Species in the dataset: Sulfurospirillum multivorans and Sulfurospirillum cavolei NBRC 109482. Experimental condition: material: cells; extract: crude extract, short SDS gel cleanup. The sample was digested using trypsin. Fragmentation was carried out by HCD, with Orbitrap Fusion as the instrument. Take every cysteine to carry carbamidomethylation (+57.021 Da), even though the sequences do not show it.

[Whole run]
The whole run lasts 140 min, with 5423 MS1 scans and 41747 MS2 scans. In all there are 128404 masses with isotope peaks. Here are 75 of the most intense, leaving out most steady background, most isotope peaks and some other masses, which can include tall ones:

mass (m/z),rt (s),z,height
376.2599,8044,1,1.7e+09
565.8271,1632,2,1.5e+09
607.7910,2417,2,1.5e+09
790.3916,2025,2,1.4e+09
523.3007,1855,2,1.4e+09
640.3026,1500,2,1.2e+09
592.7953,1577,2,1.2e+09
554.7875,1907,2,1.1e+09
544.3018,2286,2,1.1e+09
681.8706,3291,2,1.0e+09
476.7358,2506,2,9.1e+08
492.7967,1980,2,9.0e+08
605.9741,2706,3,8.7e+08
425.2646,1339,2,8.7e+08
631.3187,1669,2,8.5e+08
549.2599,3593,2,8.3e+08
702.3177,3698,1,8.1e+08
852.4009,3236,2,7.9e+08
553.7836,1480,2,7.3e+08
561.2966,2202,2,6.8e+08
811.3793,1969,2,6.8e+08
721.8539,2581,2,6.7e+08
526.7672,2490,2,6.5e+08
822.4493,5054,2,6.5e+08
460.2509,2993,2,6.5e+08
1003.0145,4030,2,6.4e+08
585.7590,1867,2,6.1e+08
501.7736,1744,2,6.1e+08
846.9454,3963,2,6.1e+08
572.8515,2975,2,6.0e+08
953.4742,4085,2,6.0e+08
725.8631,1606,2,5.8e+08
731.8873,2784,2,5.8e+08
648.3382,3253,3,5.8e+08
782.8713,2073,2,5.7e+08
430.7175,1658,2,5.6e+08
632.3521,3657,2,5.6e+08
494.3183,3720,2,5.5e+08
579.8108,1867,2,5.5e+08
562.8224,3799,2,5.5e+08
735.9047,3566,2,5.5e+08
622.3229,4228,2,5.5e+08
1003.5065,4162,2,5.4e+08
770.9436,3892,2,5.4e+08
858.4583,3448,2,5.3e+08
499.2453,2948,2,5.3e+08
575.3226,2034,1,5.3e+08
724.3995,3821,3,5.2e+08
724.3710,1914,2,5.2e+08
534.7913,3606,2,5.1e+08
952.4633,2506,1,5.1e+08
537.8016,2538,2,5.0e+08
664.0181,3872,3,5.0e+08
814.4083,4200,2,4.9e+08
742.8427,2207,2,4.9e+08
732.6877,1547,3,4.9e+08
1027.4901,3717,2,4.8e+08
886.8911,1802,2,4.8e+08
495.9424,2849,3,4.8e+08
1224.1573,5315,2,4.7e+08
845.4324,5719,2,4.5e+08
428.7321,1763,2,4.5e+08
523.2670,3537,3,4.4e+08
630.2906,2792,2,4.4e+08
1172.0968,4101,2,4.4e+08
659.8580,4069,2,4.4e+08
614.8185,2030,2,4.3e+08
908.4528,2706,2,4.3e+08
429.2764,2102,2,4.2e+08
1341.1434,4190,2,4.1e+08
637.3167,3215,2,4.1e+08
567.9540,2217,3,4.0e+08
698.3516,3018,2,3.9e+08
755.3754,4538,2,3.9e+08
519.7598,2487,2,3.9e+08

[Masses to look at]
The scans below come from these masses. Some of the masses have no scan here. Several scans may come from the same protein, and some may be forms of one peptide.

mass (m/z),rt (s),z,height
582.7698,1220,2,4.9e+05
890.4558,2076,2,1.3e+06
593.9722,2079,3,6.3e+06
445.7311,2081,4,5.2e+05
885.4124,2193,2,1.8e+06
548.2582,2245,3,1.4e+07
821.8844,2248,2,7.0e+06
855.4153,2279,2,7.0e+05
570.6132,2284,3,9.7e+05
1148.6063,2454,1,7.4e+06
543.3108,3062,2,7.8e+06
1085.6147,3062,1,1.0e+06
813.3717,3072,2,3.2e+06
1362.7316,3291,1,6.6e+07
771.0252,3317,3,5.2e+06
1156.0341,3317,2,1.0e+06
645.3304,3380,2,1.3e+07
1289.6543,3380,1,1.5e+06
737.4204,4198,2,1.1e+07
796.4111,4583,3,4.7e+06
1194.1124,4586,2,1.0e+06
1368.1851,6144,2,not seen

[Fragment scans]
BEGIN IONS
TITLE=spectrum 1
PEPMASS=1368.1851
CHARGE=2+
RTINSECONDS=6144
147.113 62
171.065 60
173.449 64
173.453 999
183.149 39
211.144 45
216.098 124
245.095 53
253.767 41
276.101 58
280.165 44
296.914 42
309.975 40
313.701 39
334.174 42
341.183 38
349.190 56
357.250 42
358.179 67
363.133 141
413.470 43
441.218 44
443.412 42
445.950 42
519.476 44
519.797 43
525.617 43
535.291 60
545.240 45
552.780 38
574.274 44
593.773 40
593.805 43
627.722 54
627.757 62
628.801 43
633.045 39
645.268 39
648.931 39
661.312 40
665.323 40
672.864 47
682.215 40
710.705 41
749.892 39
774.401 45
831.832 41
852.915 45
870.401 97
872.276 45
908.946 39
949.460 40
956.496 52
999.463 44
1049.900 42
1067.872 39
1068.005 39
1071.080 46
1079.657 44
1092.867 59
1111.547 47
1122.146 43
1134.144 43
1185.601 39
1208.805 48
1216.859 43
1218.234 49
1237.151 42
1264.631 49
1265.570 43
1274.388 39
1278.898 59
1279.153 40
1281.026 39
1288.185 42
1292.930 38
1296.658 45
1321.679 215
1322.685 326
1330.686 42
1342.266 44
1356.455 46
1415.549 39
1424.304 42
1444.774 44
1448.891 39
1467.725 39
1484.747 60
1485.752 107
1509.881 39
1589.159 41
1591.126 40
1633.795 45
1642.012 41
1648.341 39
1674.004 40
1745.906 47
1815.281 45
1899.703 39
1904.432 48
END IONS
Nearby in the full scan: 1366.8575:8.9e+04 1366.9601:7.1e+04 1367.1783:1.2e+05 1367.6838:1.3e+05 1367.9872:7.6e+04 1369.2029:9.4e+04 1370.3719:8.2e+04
Ions assigned: no assignments
Match: no reliable match
Some peaks fit a peptide that may have been co-isolated: SQM[Oxidation]PISISEFLYPLLQGYDSVAMK (2+), giving y1 (147.113), b2 (216.098), y3 (349.190), b3 (363.133), y5 (535.291), y8 (870.401), y10 (1111.547), y12 (1321.679), y13 (1484.747)

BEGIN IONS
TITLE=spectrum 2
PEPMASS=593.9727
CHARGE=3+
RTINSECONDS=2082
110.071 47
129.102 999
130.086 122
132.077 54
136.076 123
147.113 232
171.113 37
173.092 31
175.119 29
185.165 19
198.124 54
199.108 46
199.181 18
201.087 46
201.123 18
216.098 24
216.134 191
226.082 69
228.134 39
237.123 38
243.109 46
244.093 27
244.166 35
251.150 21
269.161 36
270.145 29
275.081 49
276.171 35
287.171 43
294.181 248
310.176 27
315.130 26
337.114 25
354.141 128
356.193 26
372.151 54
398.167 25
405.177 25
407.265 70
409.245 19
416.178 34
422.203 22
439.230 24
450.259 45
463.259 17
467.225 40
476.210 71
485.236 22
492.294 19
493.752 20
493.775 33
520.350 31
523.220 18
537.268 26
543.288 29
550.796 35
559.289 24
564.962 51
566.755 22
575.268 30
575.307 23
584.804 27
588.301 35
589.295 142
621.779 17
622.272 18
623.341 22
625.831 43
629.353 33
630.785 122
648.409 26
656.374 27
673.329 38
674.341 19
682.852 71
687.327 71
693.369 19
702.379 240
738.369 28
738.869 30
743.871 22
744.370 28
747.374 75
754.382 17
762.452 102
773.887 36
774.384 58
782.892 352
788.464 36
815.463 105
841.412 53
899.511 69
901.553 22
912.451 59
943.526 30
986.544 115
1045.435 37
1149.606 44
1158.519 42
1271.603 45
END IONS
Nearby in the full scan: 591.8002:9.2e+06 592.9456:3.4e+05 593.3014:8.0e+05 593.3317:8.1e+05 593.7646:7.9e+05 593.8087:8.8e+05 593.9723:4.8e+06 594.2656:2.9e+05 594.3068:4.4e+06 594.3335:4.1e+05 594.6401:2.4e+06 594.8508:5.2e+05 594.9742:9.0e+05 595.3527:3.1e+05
Ions assigned: y1 (147.113), y2 (294.181), y3 (407.265), y4 (520.350), y5 (648.409), y6 (762.452), y7 (899.511), y7^2+ (450.259), y8 (986.544), y8^2+ (493.775), y9 (1149.606), y9^2+ (575.307), y10^2+ (625.831), y11^2+ (682.852), y12^2+ (747.374), y13^2+ (782.892), y14^3+ (564.962), b2 (216.134), b3 (287.171), b10^2+ (566.755), b11^2+ (630.785), b12^2+ (687.327), b13^2+ (743.871), y1-H2O (129.102), y1-NH3 (130.086), y2-H2O (276.171), y11-NH3^2+ (674.341), y12-H2O^2+ (738.369), y13-H2O^2+ (773.887), y13-NH3^2+ (774.384), b2-H2O (198.124), b2-NH3 (199.108), b3-H2O (269.161), b3-NH3 (270.145), b11-H2O^2+ (621.779), b11-NH3^2+ (622.272), precursor-NH3^3+ (588.301), internal-AE-CO (173.092), internal-AE (201.087), internal-NT (216.098), internal-EN-H2O (226.082), internal-NQ (243.109), internal-EN (244.093), internal-AEN (315.130), internal-NQL (356.193), internal-AENT (416.178), imm H (110.071), imm Y (136.076), y12-H2O^2+ 13C (738.869), b13^2+ 13C (744.370)
Match: SKAENTYSHNQLLFK (very strong)
Source protein: Uncharacterized protein (SMUL_2016, A0AA86APK9)

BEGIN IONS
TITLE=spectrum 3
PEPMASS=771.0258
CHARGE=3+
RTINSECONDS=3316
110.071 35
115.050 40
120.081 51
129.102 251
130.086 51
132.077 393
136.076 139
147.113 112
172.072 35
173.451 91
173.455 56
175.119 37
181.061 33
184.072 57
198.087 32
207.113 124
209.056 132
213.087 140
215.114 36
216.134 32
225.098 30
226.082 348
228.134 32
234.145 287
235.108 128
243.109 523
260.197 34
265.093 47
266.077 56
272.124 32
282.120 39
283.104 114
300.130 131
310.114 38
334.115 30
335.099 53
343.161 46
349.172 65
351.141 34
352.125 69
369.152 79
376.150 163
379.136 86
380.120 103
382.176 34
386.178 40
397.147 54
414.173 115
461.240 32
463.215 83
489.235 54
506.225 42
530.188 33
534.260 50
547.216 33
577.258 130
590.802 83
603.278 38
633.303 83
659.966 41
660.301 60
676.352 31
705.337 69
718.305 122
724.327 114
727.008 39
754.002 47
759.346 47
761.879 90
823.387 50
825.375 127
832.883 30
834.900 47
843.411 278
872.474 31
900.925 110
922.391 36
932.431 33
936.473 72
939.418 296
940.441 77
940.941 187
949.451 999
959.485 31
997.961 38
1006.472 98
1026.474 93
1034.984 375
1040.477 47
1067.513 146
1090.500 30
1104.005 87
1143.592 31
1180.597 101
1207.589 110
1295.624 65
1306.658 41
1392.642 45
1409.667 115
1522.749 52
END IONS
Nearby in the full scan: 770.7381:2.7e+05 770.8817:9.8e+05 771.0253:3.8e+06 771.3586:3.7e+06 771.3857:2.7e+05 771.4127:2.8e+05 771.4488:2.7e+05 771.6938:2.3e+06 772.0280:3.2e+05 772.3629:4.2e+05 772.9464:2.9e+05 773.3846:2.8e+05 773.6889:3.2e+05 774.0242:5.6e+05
Ions assigned: y1 (147.113), y2 (234.145), y3 (349.172), y4 (463.215), y5 (577.258), y6 (724.327), y7 (825.375), y8 (939.418), y9 (1067.513), y9^2+ (534.260), y10 (1180.597), y10^2+ (590.802), y11 (1295.624), y12 (1409.667), y12^2+ (705.337), y13 (1522.749), y13^2+ (761.879), y14^2+ (843.411), y15^2+ (900.925), y16^2+ (949.451), y17^2+ (1006.472), y18^2+ (1034.984), b2 (243.109), b3 (300.130), b4 (414.173), y1-H2O (129.102), y1-NH3 (130.086), y2-H2O (216.134), y8-NH3 (922.391), y12-NH3 (1392.642), y14-NH3^2+ (834.900), y16-H2O^2+ (940.441), y16-NH3^2+ (940.941), y17-NH3^2+ (997.961), y18-NH3^2+ (1026.474), y19-NH3^2+ (1090.500), b2-H2O (225.098), b2-NH3 (226.082), b3-H2O (282.120), b3-NH3 (283.104), b4-NH3 (397.147), a2 (215.114), a4 (386.178), internal-GN (172.072), internal-PD (213.087), internal-LN (228.134), internal-LND (343.161), internal-PDY (376.150), internal-PDYL (489.235), internal-DYLN (506.225), internal-PDYLN (603.278), internal-PDYLND (718.305), imm F (120.081), imm Y (136.076)
Match: NQGNPDYLNDLKNTFNNDSK (very strong)
Source protein: Uncharacterized protein (SMUL_2016, A0AA86APK9)

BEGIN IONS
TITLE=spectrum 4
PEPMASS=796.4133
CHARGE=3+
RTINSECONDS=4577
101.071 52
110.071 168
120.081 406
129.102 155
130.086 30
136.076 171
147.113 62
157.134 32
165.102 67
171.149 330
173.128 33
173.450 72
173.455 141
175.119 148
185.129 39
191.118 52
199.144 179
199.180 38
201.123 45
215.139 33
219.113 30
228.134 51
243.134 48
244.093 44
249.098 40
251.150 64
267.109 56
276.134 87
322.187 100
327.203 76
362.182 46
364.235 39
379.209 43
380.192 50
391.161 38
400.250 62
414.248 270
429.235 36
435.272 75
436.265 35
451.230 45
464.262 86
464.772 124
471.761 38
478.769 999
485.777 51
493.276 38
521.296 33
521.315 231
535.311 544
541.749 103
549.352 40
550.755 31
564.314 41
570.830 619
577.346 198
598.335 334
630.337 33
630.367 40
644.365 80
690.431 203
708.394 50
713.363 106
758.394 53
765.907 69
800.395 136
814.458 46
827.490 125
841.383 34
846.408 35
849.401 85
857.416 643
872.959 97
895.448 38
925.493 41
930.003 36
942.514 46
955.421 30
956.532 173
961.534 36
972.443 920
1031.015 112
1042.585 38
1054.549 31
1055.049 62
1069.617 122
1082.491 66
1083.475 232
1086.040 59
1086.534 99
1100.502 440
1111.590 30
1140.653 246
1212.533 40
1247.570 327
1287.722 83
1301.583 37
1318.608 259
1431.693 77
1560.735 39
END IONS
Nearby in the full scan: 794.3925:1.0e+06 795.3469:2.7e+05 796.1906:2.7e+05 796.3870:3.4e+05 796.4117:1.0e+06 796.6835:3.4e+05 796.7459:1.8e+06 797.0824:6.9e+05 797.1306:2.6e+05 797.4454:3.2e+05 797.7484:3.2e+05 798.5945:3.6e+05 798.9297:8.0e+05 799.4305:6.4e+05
Ions assigned: y1 (175.119), y2 (322.187), y3 (435.272), y4 (598.335), y5 (713.363), y6 (800.395), y7 (857.416), y8 (972.443), y9 (1100.502), y9^2+ (550.755), y10 (1247.570), y11 (1318.608), y12 (1431.693), y13 (1560.735), y14^2+ (849.401), y17^2+ (1031.015), b2 (199.144), b3 (327.203), b4 (464.262), b5 (577.346), b6 (690.431), b7 (827.490), b7^2+ (414.248), b8 (956.532), b8^2+ (478.769), b9 (1069.617), b9^2+ (535.311), b10 (1140.653), b10^2+ (570.830), b11 (1287.722), b11^2+ (644.365), b12^2+ (708.394), b13^2+ (765.907), b16^2+ (895.448), y8-NH3 (955.421), y9-H2O (1082.491), y9-NH3 (1083.475), y9-H2O^2+ (541.749), y11-NH3 (1301.583), y18-H2O^2+ (1086.040), y18-NH3^2+ (1086.534), a2 (171.149), a4 (436.265), a5 (549.352), internal-LA-CO (157.134), internal-LA (185.129), internal-AF-CO (191.118), internal-EL-CO (215.139), internal-AF (219.113), internal-VQ (228.134), internal-EL (243.134), internal-QD (244.093), internal-HE-H2O (249.098), internal-HL (251.150), internal-HE (267.109), internal-FQ (276.134), internal-IHE-H2O (362.182), internal-HLI (364.235), internal-QHL (379.209), internal-IHE (380.192), internal-FQD (391.161), internal-HELA (451.230), internal-LIHE (493.276), imm Q (101.071), imm H (110.071), imm F (120.081), imm Y (136.076)
Match: VVQHLIHELAFQDGSDYLFR (very strong)
Source protein: Uncharacterized protein (SMUL_2016, A0AA86APK9)

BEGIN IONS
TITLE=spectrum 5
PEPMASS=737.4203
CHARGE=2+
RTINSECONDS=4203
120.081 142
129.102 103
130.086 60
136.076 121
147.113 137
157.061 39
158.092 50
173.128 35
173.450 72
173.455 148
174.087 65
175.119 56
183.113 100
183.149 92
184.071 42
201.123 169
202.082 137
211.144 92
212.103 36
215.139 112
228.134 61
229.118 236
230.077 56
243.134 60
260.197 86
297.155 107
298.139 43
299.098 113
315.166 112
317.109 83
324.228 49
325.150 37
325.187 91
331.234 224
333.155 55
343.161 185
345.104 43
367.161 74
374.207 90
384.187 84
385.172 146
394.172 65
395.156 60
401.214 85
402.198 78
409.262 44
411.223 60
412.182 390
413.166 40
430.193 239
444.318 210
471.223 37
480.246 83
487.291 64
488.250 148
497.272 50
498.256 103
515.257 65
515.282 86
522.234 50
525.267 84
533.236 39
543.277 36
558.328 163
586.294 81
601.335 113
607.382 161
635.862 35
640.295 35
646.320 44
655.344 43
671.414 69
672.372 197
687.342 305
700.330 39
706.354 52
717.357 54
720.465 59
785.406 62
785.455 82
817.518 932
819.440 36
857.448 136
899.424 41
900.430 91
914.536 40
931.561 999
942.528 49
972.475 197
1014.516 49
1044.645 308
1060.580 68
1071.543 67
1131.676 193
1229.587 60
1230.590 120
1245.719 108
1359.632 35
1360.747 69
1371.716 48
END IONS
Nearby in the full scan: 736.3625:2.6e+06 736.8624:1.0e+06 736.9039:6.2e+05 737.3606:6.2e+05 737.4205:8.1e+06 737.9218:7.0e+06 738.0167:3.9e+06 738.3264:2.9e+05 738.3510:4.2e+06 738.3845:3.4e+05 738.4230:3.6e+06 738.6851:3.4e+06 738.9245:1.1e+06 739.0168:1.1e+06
Ions assigned: y1 (147.113), y2 (260.197), y3 (331.234), y4 (444.318), y5 (607.382), y6 (720.465), y7 (817.518), y7^2+ (409.262), y8 (931.561), y9 (1044.645), y10 (1131.676), y11 (1245.719), y12 (1360.747), b2 (229.118), b3 (343.161), b4 (430.193), b5 (543.277), y1-H2O (129.102), y1-NH3 (130.086), y8-NH3 (914.536), b3-H2O (325.150), b4-H2O (412.182), b4-NH3 (413.166), b5-H2O (525.267), b6-NH3 (640.295), a2 (201.123), a3 (315.166), a4 (402.198), a5 (515.282), internal-NS-CO (174.087), internal-PL-CO (183.149), internal-NS-H2O (184.071), internal-NS (202.082), internal-PL (211.144), internal-NP (212.103), internal-IN (228.134), internal-DN (230.077), internal-DNS-H2O (299.098), internal-DNS (317.109), internal-INP (325.187), internal-PLY (374.207), internal-PLYI (487.291), internal-NPLY (488.250), internal-PLYIA (558.328), internal-PLYIAL (671.414), imm Y (136.076)
Match: LDNSINPLYIALK (very strong)
Source protein: Uncharacterized protein (SMUL_2016, A0AA86APK9)
Likely interfering peptide: NAFEALAYTCVDGITANPER (3+), giving y1 (175.119), b3 (333.155), y3 (401.214), y4 (515.257), b5 (533.236), y5 (586.294), b6 (646.320), y6 (687.342), b7 (717.357), y8 (857.448), y9 (972.475), y10 (1071.543)

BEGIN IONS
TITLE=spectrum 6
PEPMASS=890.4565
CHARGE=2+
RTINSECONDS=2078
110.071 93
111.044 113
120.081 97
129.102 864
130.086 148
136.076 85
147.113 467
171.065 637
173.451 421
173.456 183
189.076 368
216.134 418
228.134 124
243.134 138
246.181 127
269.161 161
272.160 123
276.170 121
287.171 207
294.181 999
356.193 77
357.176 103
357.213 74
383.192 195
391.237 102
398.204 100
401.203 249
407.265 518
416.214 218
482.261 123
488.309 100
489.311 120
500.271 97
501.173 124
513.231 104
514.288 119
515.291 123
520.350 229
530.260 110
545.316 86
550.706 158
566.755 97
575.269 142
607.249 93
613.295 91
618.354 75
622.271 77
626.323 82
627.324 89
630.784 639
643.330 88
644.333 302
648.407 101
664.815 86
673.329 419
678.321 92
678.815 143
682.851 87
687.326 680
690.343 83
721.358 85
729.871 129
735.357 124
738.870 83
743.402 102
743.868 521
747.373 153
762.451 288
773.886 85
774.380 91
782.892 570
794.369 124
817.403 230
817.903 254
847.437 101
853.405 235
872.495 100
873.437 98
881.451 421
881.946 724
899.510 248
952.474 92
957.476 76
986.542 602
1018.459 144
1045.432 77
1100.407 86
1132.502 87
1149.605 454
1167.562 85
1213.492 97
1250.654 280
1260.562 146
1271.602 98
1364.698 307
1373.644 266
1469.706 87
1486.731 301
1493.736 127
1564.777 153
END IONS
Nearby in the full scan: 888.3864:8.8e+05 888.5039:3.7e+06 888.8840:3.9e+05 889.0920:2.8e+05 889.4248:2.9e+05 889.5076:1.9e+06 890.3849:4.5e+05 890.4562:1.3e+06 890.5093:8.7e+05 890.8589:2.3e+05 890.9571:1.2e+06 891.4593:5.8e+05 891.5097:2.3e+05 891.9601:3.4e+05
The same neutral mass as scan 2, in a different charge state and at about the same time. Recurring here: that scan's y5, y6, y7, y8, y9, y11^2+, y12^2+ and y13^2+.
Ions assigned: y1 (147.113), y2 (294.181), y3 (407.265), y4 (520.350), y5 (648.407), y6 (762.451), y7 (899.510), y8 (986.542), y9 (1149.605), y10 (1250.654), y11 (1364.698), y11^2+ (682.851), y12 (1493.736), y12^2+ (747.373), y13 (1564.777), y13^2+ (782.892), b2 (216.134), b3 (287.171), b4 (416.214), b5 (530.260), b7 (794.369), b9 (1018.459), b10 (1132.502), b10^2+ (566.755), b11 (1260.562), b11^2+ (630.784), b12 (1373.644), b12^2+ (687.326), b13 (1486.731), b13^2+ (743.868), b14^2+ (817.403), y1-H2O (129.102), y1-NH3 (130.086), y2-H2O (276.170), y13-H2O^2+ (773.886), y13-NH3^2+ (774.380), b3-H2O (269.161), b4-H2O (398.204), b5-NH3 (513.231), b6-H2O (613.295), b11-NH3^2+ (622.271), b12-H2O^2+ (678.321), b12-NH3^2+ (678.815), b13-NH3 (1469.706), b13-NH3^2+ (735.357), precursor-H2O^2+ (881.451), precursor-NH3^2+ (881.946), internal-NQL (356.193), imm H (110.071), imm F (120.081), imm Y (136.076), b14^2+ 13C (817.903)
Match: SKAENTYSHNQLLFK (very strong)
Source protein: Uncharacterized protein (SMUL_2016, A0AA86APK9)

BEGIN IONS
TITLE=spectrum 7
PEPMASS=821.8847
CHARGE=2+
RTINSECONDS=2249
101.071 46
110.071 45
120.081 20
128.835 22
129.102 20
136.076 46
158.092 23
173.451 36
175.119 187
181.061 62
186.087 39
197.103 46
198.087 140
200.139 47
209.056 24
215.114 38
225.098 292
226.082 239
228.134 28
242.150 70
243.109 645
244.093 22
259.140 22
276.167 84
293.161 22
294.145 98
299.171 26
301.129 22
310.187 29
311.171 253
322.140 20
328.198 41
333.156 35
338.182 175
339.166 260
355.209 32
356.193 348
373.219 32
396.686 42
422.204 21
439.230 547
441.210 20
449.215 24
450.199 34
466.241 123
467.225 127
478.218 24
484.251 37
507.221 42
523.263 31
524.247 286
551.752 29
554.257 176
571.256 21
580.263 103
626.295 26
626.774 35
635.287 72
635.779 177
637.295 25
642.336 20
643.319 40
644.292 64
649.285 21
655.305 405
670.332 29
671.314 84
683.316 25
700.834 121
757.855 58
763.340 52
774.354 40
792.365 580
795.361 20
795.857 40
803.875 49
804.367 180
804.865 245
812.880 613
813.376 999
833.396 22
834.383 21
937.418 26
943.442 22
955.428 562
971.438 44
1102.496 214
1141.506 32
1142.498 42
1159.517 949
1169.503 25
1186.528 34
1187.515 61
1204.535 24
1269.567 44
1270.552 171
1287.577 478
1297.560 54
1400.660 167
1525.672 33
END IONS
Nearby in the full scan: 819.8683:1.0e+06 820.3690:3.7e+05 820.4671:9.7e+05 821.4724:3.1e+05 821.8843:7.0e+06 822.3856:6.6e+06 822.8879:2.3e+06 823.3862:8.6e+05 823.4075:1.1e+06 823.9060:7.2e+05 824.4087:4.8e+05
Ions assigned: y1 (175.119), y2 (276.167), y3 (439.230), y4 (554.257), y5 (655.305), y6 (792.365), y6^2+ (396.686), y7 (955.428), y7^2+ (478.218), y8 (1102.496), y8^2+ (551.752), y9 (1159.517), y9^2+ (580.263), y10 (1287.577), y10^2+ (644.292), y11 (1400.660), y11^2+ (700.834), y12^2+ (757.855), b2 (243.109), b3 (356.193), b4 (484.251), b10 (1204.535), y1-NH3 (158.092), y2-NH3 (259.140), y3-NH3 (422.204), y5-H2O (637.295), y6-H2O (774.354), y7-H2O (937.418), y9-H2O (1141.506), y9-NH3 (1142.498), y9-H2O^2+ (571.256), y10-H2O (1269.567), y10-NH3 (1270.552), y10-H2O^2+ (635.287), y10-NH3^2+ (635.779), b2-H2O (225.098), b2-NH3 (226.082), b3-H2O (338.182), b3-NH3 (339.166), b4-H2O (466.241), b4-NH3 (467.225), b5-H2O (523.263), b5-NH3 (524.247), b6-H2O (670.332), b6-NH3 (671.314), b7-H2O (833.396), b7-NH3 (834.383), b8-NH3 (971.438), b10-H2O (1186.528), b10-NH3 (1187.515), a1 (101.071), a2 (215.114), a3 (328.198), precursor-H2O^2+ (812.880), precursor-NH3^2+ (813.376), internal-QG (186.087), internal-NI-CO (200.139), internal-NI (228.134), internal-IQ (242.150), internal-IQG (299.171), internal-YH (301.129), internal-QGF (333.156), imm H (110.071), imm F (120.081), imm Y (136.076)
Match: QNIQGFYHTDYTR (very strong)
Source protein: Uncharacterized protein (SMUL_2016, A0AA86APK9)

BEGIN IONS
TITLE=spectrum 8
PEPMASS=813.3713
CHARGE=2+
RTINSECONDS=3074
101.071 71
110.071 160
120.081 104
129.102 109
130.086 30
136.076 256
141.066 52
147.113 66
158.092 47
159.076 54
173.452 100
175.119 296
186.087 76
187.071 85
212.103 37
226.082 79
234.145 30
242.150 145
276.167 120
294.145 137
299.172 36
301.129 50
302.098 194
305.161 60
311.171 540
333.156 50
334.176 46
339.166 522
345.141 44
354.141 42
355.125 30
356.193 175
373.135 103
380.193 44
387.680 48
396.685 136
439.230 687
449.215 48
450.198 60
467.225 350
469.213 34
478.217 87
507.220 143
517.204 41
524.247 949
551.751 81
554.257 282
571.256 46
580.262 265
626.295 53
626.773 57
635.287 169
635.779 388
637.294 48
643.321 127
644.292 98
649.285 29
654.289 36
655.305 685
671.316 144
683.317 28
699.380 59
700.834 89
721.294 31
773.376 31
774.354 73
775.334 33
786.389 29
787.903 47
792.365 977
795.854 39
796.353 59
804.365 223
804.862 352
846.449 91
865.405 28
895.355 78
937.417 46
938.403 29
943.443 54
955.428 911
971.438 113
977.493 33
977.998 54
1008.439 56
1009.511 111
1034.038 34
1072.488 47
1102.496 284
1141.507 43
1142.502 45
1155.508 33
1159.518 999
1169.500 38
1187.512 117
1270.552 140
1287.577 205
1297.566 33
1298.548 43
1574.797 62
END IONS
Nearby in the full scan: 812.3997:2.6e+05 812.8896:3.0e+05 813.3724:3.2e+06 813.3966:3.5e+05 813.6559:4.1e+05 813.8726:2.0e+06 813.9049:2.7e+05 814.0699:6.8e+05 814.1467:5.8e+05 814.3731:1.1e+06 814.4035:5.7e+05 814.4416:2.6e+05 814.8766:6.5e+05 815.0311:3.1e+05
Compared with scan 7, this peptide measures about 17.03 Da lighter. Recurring here: that scan's y7^2+, y8, y8^2+, y9, y9^2+, y10, y10^2+ and y11^2+. Shifted by that mass: that scan's b2 to 226.082, b3 to 339.166, b4 to 467.225, b10 to 1187.512.
Ions assigned: y1 (175.119), y2 (276.167), y3 (439.230), y4 (554.257), y5 (655.305), y6 (792.365), y6^2+ (396.685), y7 (955.428), y7^2+ (478.217), y8 (1102.496), y8^2+ (551.751), y9 (1159.518), y9^2+ (580.262), y10 (1287.577), y10^2+ (644.292), y11^2+ (700.834), b2 (226.082), b3 (339.166), b4 (467.225), b5 (524.247), b6 (671.316), b8 (971.438), b9 (1072.488), b10 (1187.512), y1-NH3 (158.092), y5-H2O (637.294), y6-H2O (774.354), y6-NH3 (775.334), y6-H2O^2+ (387.680), y7-H2O (937.417), y7-NH3 (938.403), y7-H2O^2+ (469.213), y9-H2O (1141.507), y9-H2O^2+ (571.256), y10-NH3 (1270.552), y10-H2O^2+ (635.287), y10-NH3^2+ (635.779), b4-H2O (449.215), b4-NH3 (450.198), b5-NH3 (507.220), b6-NH3 (654.289), b10-H2O (1169.500), a3 (311.171), a6 (643.321), a8 (943.443), precursor-H2O^2+ (804.365), precursor-NH3^2+ (804.862), internal-QG (186.087), internal-IQ (242.150), internal-IQG (299.172), internal-YH (301.129), internal-QGF (333.156), internal-HTD (354.141), internal-NIQ (356.193), internal-YHTD (517.204), imm Q (101.071), imm H (110.071), imm F (120.081), imm Y (136.076), y9-H2O 13C (1142.502)
Match: [Gln->pyro-Glu]-QNIQGFYHTDYTR (very strong)
Source protein: Uncharacterized protein (SMUL_2016, A0AA86APK9)

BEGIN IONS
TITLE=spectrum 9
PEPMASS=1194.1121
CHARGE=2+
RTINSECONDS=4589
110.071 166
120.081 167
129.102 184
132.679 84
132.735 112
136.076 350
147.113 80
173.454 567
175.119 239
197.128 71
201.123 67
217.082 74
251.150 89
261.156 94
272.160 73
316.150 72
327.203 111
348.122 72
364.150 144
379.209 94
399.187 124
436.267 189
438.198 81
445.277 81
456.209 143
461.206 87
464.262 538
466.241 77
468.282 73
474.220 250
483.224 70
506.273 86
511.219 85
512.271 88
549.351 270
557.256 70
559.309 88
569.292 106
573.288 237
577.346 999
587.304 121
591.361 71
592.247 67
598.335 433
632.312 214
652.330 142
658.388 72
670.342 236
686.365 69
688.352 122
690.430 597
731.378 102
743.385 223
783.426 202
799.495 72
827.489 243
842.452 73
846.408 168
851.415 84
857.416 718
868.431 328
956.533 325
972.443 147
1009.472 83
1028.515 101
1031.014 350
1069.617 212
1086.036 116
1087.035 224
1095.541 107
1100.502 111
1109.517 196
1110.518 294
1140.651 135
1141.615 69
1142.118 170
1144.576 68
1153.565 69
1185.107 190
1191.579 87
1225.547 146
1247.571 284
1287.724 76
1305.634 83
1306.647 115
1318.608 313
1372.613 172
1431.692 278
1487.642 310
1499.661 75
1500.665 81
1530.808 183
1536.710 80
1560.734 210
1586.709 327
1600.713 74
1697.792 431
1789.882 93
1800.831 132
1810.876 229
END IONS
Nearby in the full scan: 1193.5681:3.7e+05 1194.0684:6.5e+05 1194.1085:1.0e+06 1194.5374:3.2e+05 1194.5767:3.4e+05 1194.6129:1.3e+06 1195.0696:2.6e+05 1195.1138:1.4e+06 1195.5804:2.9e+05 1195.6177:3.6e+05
The same neutral mass as scan 4, in a different charge state and at about the same time. Shared peaks include that scan's y7, y8, y9, y10, y11, y12, y13 and y17^2+.
Ions assigned: y1 (175.119), y4 (598.335), y7 (857.416), y8 (972.443), y9 (1100.502), y10 (1247.571), y11 (1318.608), y12 (1431.692), y13 (1560.734), y14 (1697.792), y15 (1810.876), y17^2+ (1031.014), y19^2+ (1144.576), b3 (327.203), b4 (464.262), b5 (577.346), b6 (690.430), b7 (827.489), b8 (956.533), b9 (1069.617), b10 (1140.651), b11 (1287.724), b13 (1530.808), b16 (1789.882), y18-H2O^2+ (1086.036), a4 (436.267), a5 (549.351), a7 (799.495), precursor-H2O^2+ (1185.107), internal-HL (251.150), internal-QHL (379.209), imm H (110.071), imm F (120.081), imm Y (136.076)
Match: VVQHLIHELAFQDGSDYLFR (very strong)
Source protein: Uncharacterized protein (SMUL_2016, A0AA86APK9)

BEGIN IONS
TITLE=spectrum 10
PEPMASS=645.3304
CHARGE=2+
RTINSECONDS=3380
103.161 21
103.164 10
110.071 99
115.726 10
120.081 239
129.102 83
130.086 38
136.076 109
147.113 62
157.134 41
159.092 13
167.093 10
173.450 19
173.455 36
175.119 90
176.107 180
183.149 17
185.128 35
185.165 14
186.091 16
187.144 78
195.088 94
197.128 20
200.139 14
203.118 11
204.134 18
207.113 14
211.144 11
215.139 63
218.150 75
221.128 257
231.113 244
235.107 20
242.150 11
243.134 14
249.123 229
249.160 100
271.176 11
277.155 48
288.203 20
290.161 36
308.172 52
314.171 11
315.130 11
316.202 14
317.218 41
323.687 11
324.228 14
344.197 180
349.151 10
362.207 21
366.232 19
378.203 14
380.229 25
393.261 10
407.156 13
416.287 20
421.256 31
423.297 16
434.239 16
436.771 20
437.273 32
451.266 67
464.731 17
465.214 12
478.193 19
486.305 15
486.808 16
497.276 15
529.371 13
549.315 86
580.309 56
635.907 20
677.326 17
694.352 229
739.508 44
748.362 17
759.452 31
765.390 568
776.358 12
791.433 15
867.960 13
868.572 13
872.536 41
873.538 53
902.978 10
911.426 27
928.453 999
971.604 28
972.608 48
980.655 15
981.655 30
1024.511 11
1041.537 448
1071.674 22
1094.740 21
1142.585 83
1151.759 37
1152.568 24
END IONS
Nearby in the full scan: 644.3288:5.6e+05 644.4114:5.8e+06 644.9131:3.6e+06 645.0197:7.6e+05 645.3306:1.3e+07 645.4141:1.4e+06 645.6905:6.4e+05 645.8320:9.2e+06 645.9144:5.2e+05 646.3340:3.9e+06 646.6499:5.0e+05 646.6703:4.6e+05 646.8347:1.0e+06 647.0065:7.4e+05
Ions assigned: y1 (175.119), y2 (288.203), y3 (451.266), y4 (580.309), y5 (694.352), y6 (765.390), y7 (928.453), y7^2+ (464.731), y8 (1041.537), y9 (1142.585), b2 (249.123), b3 (362.207), y2-NH3 (271.176), y3-NH3 (434.239), y5-NH3 (677.326), y6-NH3 (748.362), y7-NH3 (911.426), y8-NH3 (1024.511), b2-H2O (231.113), b3-H2O (344.197), a2 (221.128), internal-TI-CO (187.144), internal-TI-H2O (197.128), internal-YA-CO (207.113), internal-TI (215.139), internal-YA (235.107), internal-IY-CO (249.160), internal-IY (277.155), internal-ANE (315.130), internal-YAN (349.151), internal-TIY (378.203), internal-NEY (407.156), internal-YANE (478.193), imm F (120.081), imm Y (136.076)
Match: FTIYANEYLR (very strong)
Source protein: Uncharacterized protein (SMUL_2016, A0AA86APK9)
Likely interfering peptide: HGLLQPIIVVAK (2+), giving y1 (147.113), b2 (195.088), y2 (218.150), b3 (308.172), y3 (317.218), y4 (416.287), b4 (421.256), y5 (529.371), b5 (549.315), y7 (739.508), b7 (759.452), b8 (872.536), b9 (971.604), y9 (980.655)

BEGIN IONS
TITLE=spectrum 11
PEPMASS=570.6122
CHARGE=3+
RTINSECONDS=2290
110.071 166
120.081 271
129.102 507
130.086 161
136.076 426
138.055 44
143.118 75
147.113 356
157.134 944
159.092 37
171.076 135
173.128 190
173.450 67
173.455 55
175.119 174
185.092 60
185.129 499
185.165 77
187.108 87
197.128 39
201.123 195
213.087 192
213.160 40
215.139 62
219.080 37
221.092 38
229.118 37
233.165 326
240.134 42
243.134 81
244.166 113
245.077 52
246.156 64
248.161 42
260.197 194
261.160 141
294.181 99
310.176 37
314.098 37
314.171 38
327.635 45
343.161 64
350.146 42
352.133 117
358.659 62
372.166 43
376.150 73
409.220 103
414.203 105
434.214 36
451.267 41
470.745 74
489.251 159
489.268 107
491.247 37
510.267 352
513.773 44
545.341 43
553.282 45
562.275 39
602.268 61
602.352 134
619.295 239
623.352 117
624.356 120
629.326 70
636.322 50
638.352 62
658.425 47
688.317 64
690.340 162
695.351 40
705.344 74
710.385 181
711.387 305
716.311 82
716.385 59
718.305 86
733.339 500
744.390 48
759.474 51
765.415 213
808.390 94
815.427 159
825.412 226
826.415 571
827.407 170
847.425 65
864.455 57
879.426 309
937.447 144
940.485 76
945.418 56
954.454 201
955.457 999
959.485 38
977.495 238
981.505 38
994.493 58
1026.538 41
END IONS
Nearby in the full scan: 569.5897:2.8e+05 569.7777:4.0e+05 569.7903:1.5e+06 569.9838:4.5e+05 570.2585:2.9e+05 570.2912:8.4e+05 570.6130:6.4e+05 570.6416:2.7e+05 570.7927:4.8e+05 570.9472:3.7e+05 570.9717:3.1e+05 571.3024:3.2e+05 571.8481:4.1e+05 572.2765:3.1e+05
Ions assigned: y1 (147.113), y2 (260.197), y4 (489.268), y5 (602.352), y6 (765.415), y8 (977.495), y8^2+ (489.251), b3 (434.214), b4 (562.275), b5 (619.295), b6 (733.339), b8 (945.418), y1-H2O (129.102), y1-NH3 (130.086), y8-H2O (959.485), b5-NH3 (602.268), b6-NH3 (716.311), b6-NH3^2+ (358.659), a6 (705.344), internal-LND (343.161), internal-PDY (376.150), internal-PDYLND (718.305), imm Y (136.076)
Match: YRNQGNPDYLNDLK (very strong)
Source protein: Uncharacterized protein (SMUL_2016, A0AA86APK9)
Likely interfering peptide: ALEDSITYAR (2+), giving y1 (175.119), b2 (185.129), y2 (246.156), b3 (314.171), y3 (409.220), y4 (510.267), y5 (623.352), y6 (710.385), y7 (825.412), y8 (954.454)

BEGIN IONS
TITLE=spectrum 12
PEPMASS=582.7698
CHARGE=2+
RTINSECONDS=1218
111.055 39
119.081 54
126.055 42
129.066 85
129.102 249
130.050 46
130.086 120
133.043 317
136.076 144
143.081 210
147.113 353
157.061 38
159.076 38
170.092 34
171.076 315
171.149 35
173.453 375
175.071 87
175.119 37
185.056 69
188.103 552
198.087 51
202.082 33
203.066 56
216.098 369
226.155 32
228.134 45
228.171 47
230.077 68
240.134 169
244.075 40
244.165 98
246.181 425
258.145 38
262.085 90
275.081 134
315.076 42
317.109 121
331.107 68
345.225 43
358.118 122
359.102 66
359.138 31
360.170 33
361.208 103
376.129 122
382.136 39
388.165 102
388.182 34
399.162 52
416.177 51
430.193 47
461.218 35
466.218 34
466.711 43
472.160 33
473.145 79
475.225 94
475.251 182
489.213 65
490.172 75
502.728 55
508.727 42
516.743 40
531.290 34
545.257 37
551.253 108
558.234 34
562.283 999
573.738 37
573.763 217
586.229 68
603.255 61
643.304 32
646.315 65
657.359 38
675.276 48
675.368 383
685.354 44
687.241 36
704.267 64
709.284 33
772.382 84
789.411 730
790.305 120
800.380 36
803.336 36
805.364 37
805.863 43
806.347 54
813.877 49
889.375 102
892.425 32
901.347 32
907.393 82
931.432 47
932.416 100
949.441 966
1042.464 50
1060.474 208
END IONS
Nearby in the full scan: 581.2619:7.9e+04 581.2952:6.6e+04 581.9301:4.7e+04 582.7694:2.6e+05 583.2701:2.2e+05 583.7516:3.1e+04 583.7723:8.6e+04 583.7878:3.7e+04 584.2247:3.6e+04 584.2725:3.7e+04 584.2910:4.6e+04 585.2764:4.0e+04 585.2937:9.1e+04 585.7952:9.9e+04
Ions assigned: y1 (147.113), y2 (246.181), y3 (361.208), y4 (475.251), y5 (562.283), y6 (675.368), y7 (789.411), y8 (949.441), y8^2+ (475.225), b2 (216.098), b3 (376.129), b4 (490.172), b5 (603.255), y1-H2O (129.102), y1-NH3 (130.086), y2-H2O (228.171), y5-NH3 (545.257), y6-H2O (657.359), y7-NH3 (772.382), y8-H2O (931.432), y8-NH3 (932.416), y8-H2O^2+ (466.218), y8-NH3^2+ (466.711), y9-H2O^2+ (516.743), b2-H2O (198.087), b3-H2O (358.118), b3-NH3 (359.102), b4-H2O (472.160), b4-NH3 (473.145), b5-NH3 (586.229), b8-H2O (901.347), a2 (188.103), precursor-H2O^2+ (573.763), internal-SN (202.082), internal-NI (228.134), internal-ND (230.077), internal-TC-H2O (244.075), internal-TC (262.085), internal-CN (275.081), internal-SND (317.109), internal-CNI (388.165), internal-SNDV (416.177), internal-ISND (430.193), internal-TCNI (489.213), imm C(cam) (133.043)
Match: NTCNISNDVK (very strong)
Source protein: Uncharacterized protein (SMUL_2016, A0AA86APK9)

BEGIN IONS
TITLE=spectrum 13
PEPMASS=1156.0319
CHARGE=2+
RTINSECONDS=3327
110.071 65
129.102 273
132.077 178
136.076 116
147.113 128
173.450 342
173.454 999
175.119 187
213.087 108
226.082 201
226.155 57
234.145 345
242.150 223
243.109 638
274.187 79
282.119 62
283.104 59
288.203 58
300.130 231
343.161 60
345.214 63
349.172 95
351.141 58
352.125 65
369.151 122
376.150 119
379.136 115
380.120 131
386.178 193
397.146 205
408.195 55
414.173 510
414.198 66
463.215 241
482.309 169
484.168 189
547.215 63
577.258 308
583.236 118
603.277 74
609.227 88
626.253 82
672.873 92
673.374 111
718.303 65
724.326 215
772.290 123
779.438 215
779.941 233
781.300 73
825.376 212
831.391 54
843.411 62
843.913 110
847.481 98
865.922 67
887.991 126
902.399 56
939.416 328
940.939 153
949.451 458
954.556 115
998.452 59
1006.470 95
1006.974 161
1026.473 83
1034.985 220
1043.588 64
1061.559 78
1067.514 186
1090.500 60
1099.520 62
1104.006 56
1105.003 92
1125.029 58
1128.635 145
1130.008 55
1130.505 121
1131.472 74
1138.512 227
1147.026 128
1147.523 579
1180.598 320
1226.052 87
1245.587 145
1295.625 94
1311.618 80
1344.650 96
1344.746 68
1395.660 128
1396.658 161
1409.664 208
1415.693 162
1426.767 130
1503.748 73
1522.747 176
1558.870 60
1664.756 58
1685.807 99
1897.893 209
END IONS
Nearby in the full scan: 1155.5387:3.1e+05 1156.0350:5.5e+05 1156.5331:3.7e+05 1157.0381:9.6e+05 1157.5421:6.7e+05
Same neutral mass as scan 3, at another charge and at about the same time. The peaks in common include scan 3's y10, y11, y12, y13, y14^2+, y16^2+, y17^2+ and y18^2+.
Ions assigned: y1 (147.113), y2 (234.145), y3 (349.172), y4 (463.215), y5 (577.258), y6 (724.326), y7 (825.376), y8 (939.416), y9 (1067.514), y10 (1180.598), y11 (1295.625), y12 (1409.664), y13 (1522.747), y14 (1685.807), y14^2+ (843.411), y16 (1897.893), y16^2+ (949.451), y17^2+ (1006.470), y18^2+ (1034.985), b2 (243.109), b3 (300.130), b4 (414.173), b6 (626.253), b8 (902.399), b10 (1131.472), y1-H2O (129.102), y16-NH3^2+ (940.939), y18-NH3^2+ (1026.473), y19-NH3^2+ (1090.500), b2-NH3 (226.082), b3-H2O (282.119), b3-NH3 (283.104), b4-NH3 (397.146), b6-NH3 (609.227), b7-NH3 (772.290), a4 (386.178), precursor-H2O^2+ (1147.026), precursor-NH3^2+ (1147.523), internal-PD (213.087), internal-LND (343.161), internal-PDY (376.150), internal-PDYLN (603.277), internal-PDYLND (718.303), imm Y (136.076), y14^2+ 13C (843.913), y17^2+ 13C (1006.974)
Match: NQGNPDYLNDLKNTFNNDSK (very strong)
Source protein: Uncharacterized protein (SMUL_2016, A0AA86APK9)

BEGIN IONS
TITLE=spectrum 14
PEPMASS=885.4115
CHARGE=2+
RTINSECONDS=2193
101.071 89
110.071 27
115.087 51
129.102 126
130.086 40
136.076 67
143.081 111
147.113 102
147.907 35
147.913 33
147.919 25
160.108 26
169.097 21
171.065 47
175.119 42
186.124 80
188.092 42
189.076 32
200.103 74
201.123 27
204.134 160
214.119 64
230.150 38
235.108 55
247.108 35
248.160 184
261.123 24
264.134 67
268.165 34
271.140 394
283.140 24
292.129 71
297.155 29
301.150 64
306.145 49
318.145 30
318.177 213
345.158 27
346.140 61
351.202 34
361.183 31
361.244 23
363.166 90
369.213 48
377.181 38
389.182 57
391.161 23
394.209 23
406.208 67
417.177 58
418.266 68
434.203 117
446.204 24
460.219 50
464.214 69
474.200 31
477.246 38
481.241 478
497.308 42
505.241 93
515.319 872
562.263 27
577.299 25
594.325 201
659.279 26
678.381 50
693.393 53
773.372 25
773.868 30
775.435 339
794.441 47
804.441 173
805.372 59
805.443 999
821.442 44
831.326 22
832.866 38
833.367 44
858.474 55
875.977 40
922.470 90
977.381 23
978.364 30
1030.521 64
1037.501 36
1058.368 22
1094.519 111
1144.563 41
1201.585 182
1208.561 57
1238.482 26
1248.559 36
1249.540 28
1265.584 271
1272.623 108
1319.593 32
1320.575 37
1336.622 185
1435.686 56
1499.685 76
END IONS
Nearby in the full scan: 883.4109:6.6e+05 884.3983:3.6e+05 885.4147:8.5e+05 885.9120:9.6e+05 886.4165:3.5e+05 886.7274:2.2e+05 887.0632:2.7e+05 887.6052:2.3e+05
Ions assigned: y1 (147.113), y2 (248.160), y3 (361.244), y4 (418.266), y5 (515.319), y6 (678.381), y7 (775.435), y8 (922.470), y9 (1037.501), y10 (1094.519), y11 (1208.561), y12 (1265.584), y13 (1336.622), y14 (1499.685), b2 (143.081), b3 (271.140), b4 (434.203), b5 (505.241), b6 (562.263), y1-H2O (129.102), y1-NH3 (130.086), y2-H2O (230.150), y5-H2O (497.308), y8-CH4SO (858.474), y10-CH4SO (1030.521), y11-CH4SO (1144.563), y12-CH4SO (1201.585), y12-NH3 (1248.559), y13-CH4SO (1272.623), y13-NH3 (1319.593), y14-CH4SO (1435.686), y15-H2O^2+ (805.372), b4-NH3 (417.177), b7-NH3 (659.279), b9-NH3 (831.326), b10-H2O (977.381), b10-NH3 (978.364), b12-NH3 (1238.482), a2 (115.087), a4 (406.208), a5 (477.246), internal-AQ (200.103), internal-YA (235.108), internal-PY (261.123), internal-QY-CO (264.134), internal-PGI (268.165), internal-QY (292.129), internal-YPG (318.145), internal-AQY (363.166), internal-PGIT (369.213), imm Q (101.071), imm Y (136.076)
Match: AAQYAGNGDM[Oxidation]PYPGITK (very strong)
Source protein: Uncharacterized protein (SMUL_2016, A0AA86APK9)

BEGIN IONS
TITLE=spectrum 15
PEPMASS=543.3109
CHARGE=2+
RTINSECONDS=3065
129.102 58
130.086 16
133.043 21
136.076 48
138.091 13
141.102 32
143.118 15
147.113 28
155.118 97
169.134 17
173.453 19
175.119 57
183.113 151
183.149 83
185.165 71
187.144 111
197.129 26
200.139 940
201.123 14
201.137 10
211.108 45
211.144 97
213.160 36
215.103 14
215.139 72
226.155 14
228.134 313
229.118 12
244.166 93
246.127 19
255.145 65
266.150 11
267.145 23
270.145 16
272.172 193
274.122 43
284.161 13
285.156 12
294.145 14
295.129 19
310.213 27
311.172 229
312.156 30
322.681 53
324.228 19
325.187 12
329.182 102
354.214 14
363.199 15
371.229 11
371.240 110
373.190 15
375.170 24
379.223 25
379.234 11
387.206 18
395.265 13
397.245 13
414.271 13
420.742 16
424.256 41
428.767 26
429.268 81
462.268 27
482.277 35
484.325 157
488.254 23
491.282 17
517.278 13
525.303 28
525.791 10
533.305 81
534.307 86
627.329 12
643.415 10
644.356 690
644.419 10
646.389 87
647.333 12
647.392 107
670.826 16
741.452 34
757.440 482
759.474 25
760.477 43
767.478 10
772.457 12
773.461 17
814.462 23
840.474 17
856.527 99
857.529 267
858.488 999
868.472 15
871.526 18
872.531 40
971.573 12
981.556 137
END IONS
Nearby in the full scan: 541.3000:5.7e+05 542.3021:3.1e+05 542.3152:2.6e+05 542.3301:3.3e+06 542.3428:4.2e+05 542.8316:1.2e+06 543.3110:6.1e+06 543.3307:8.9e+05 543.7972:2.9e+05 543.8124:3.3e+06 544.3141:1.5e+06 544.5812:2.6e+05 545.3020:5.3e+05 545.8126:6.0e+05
Ions assigned: y1 (175.119), y2 (272.172), y3 (371.240), y4 (484.325), y5 (644.356), y5^2+ (322.681), y6 (757.440), y6^2+ (379.223), y7 (858.488), y8 (971.573), b2 (228.134), b3 (329.182), y2-NH3 (255.145), y3-NH3 (354.214), y5-NH3 (627.329), y7-H2O (840.474), y7-H2O^2+ (420.742), b2-NH3 (211.108), b3-H2O (311.172), b3-NH3 (312.156), b4-H2O (424.256), a2 (200.139), precursor-H2O^2+ (534.307), internal-VP-CO (169.134), internal-IV-CO (185.165), internal-LT-CO (187.144), internal-VP (197.129), internal-IV (213.160), internal-LT (215.139), internal-IC-CO (246.127), internal-IC (274.122), internal-IVP (310.213), internal-CIV (373.190), internal-TIC (375.170), internal-ICI (387.206), internal-LTIC (488.254), imm C(cam) (133.043)
Match: NLTICIVPR (very strong)
Source protein: Uncharacterized protein (SMUL_2016, A0AA86APK9)
Likely interfering peptide: NLPLIAVTSR (2+), giving b3 (325.187), y3 (363.199), y4 (462.268), y5 (533.305), y6 (646.389), y7 (759.474), y8 (856.527)

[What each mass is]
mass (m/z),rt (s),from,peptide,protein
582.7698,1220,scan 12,NTCNISNDVK,Uncharacterized protein (A0AA86APK9)
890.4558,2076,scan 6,SKAENTYSHNQLLFK,Uncharacterized protein (A0AA86APK9)
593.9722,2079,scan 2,SKAENTYSHNQLLFK,Uncharacterized protein (A0AA86APK9)
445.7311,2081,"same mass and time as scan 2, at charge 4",SKAENTYSHNQLLFK,Uncharacterized protein (A0AA86APK9)
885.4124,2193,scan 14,AAQYAGNGDM[Oxidation]PYPGITK,Uncharacterized protein (A0AA86APK9)
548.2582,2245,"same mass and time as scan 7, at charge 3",QNIQGFYHTDYTR,Uncharacterized protein (A0AA86APK9)
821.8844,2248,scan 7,QNIQGFYHTDYTR,Uncharacterized protein (A0AA86APK9)
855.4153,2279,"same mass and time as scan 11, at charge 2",YRNQGNPDYLNDLK,Uncharacterized protein (A0AA86APK9)
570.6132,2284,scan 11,YRNQGNPDYLNDLK,Uncharacterized protein (A0AA86APK9)
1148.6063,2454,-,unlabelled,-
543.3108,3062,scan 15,NLTICIVPR,Uncharacterized protein (A0AA86APK9)
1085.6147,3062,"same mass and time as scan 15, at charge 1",NLTICIVPR,Uncharacterized protein (A0AA86APK9)
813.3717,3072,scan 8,[Gln->pyro-Glu]-QNIQGFYHTDYTR,Uncharacterized protein (A0AA86APK9)
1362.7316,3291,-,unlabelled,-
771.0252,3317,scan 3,NQGNPDYLNDLKNTFNNDSK,Uncharacterized protein (A0AA86APK9)
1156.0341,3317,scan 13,NQGNPDYLNDLKNTFNNDSK,Uncharacterized protein (A0AA86APK9)
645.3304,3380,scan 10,FTIYANEYLR,Uncharacterized protein (A0AA86APK9)
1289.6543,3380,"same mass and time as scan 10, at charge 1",FTIYANEYLR,Uncharacterized protein (A0AA86APK9)
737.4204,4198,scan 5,LDNSINPLYIALK,Uncharacterized protein (A0AA86APK9)
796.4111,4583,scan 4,VVQHLIHELAFQDGSDYLFR,Uncharacterized protein (A0AA86APK9)
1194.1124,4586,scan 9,VVQHLIHELAFQDGSDYLFR,Uncharacterized protein (A0AA86APK9)
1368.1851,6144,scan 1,unlabelled,-

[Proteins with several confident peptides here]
- Scans 2, 3, 4, 5, 6, 7, 8, 9, 10, 11, 12, 13, 14 and 15: 10 peptides of Uncharacterized protein (SMUL_2016, A0AA86APK9). These scans cover residues 4-48, 51-63, 72-95, 97-116 and 131-157 of its 199 residues.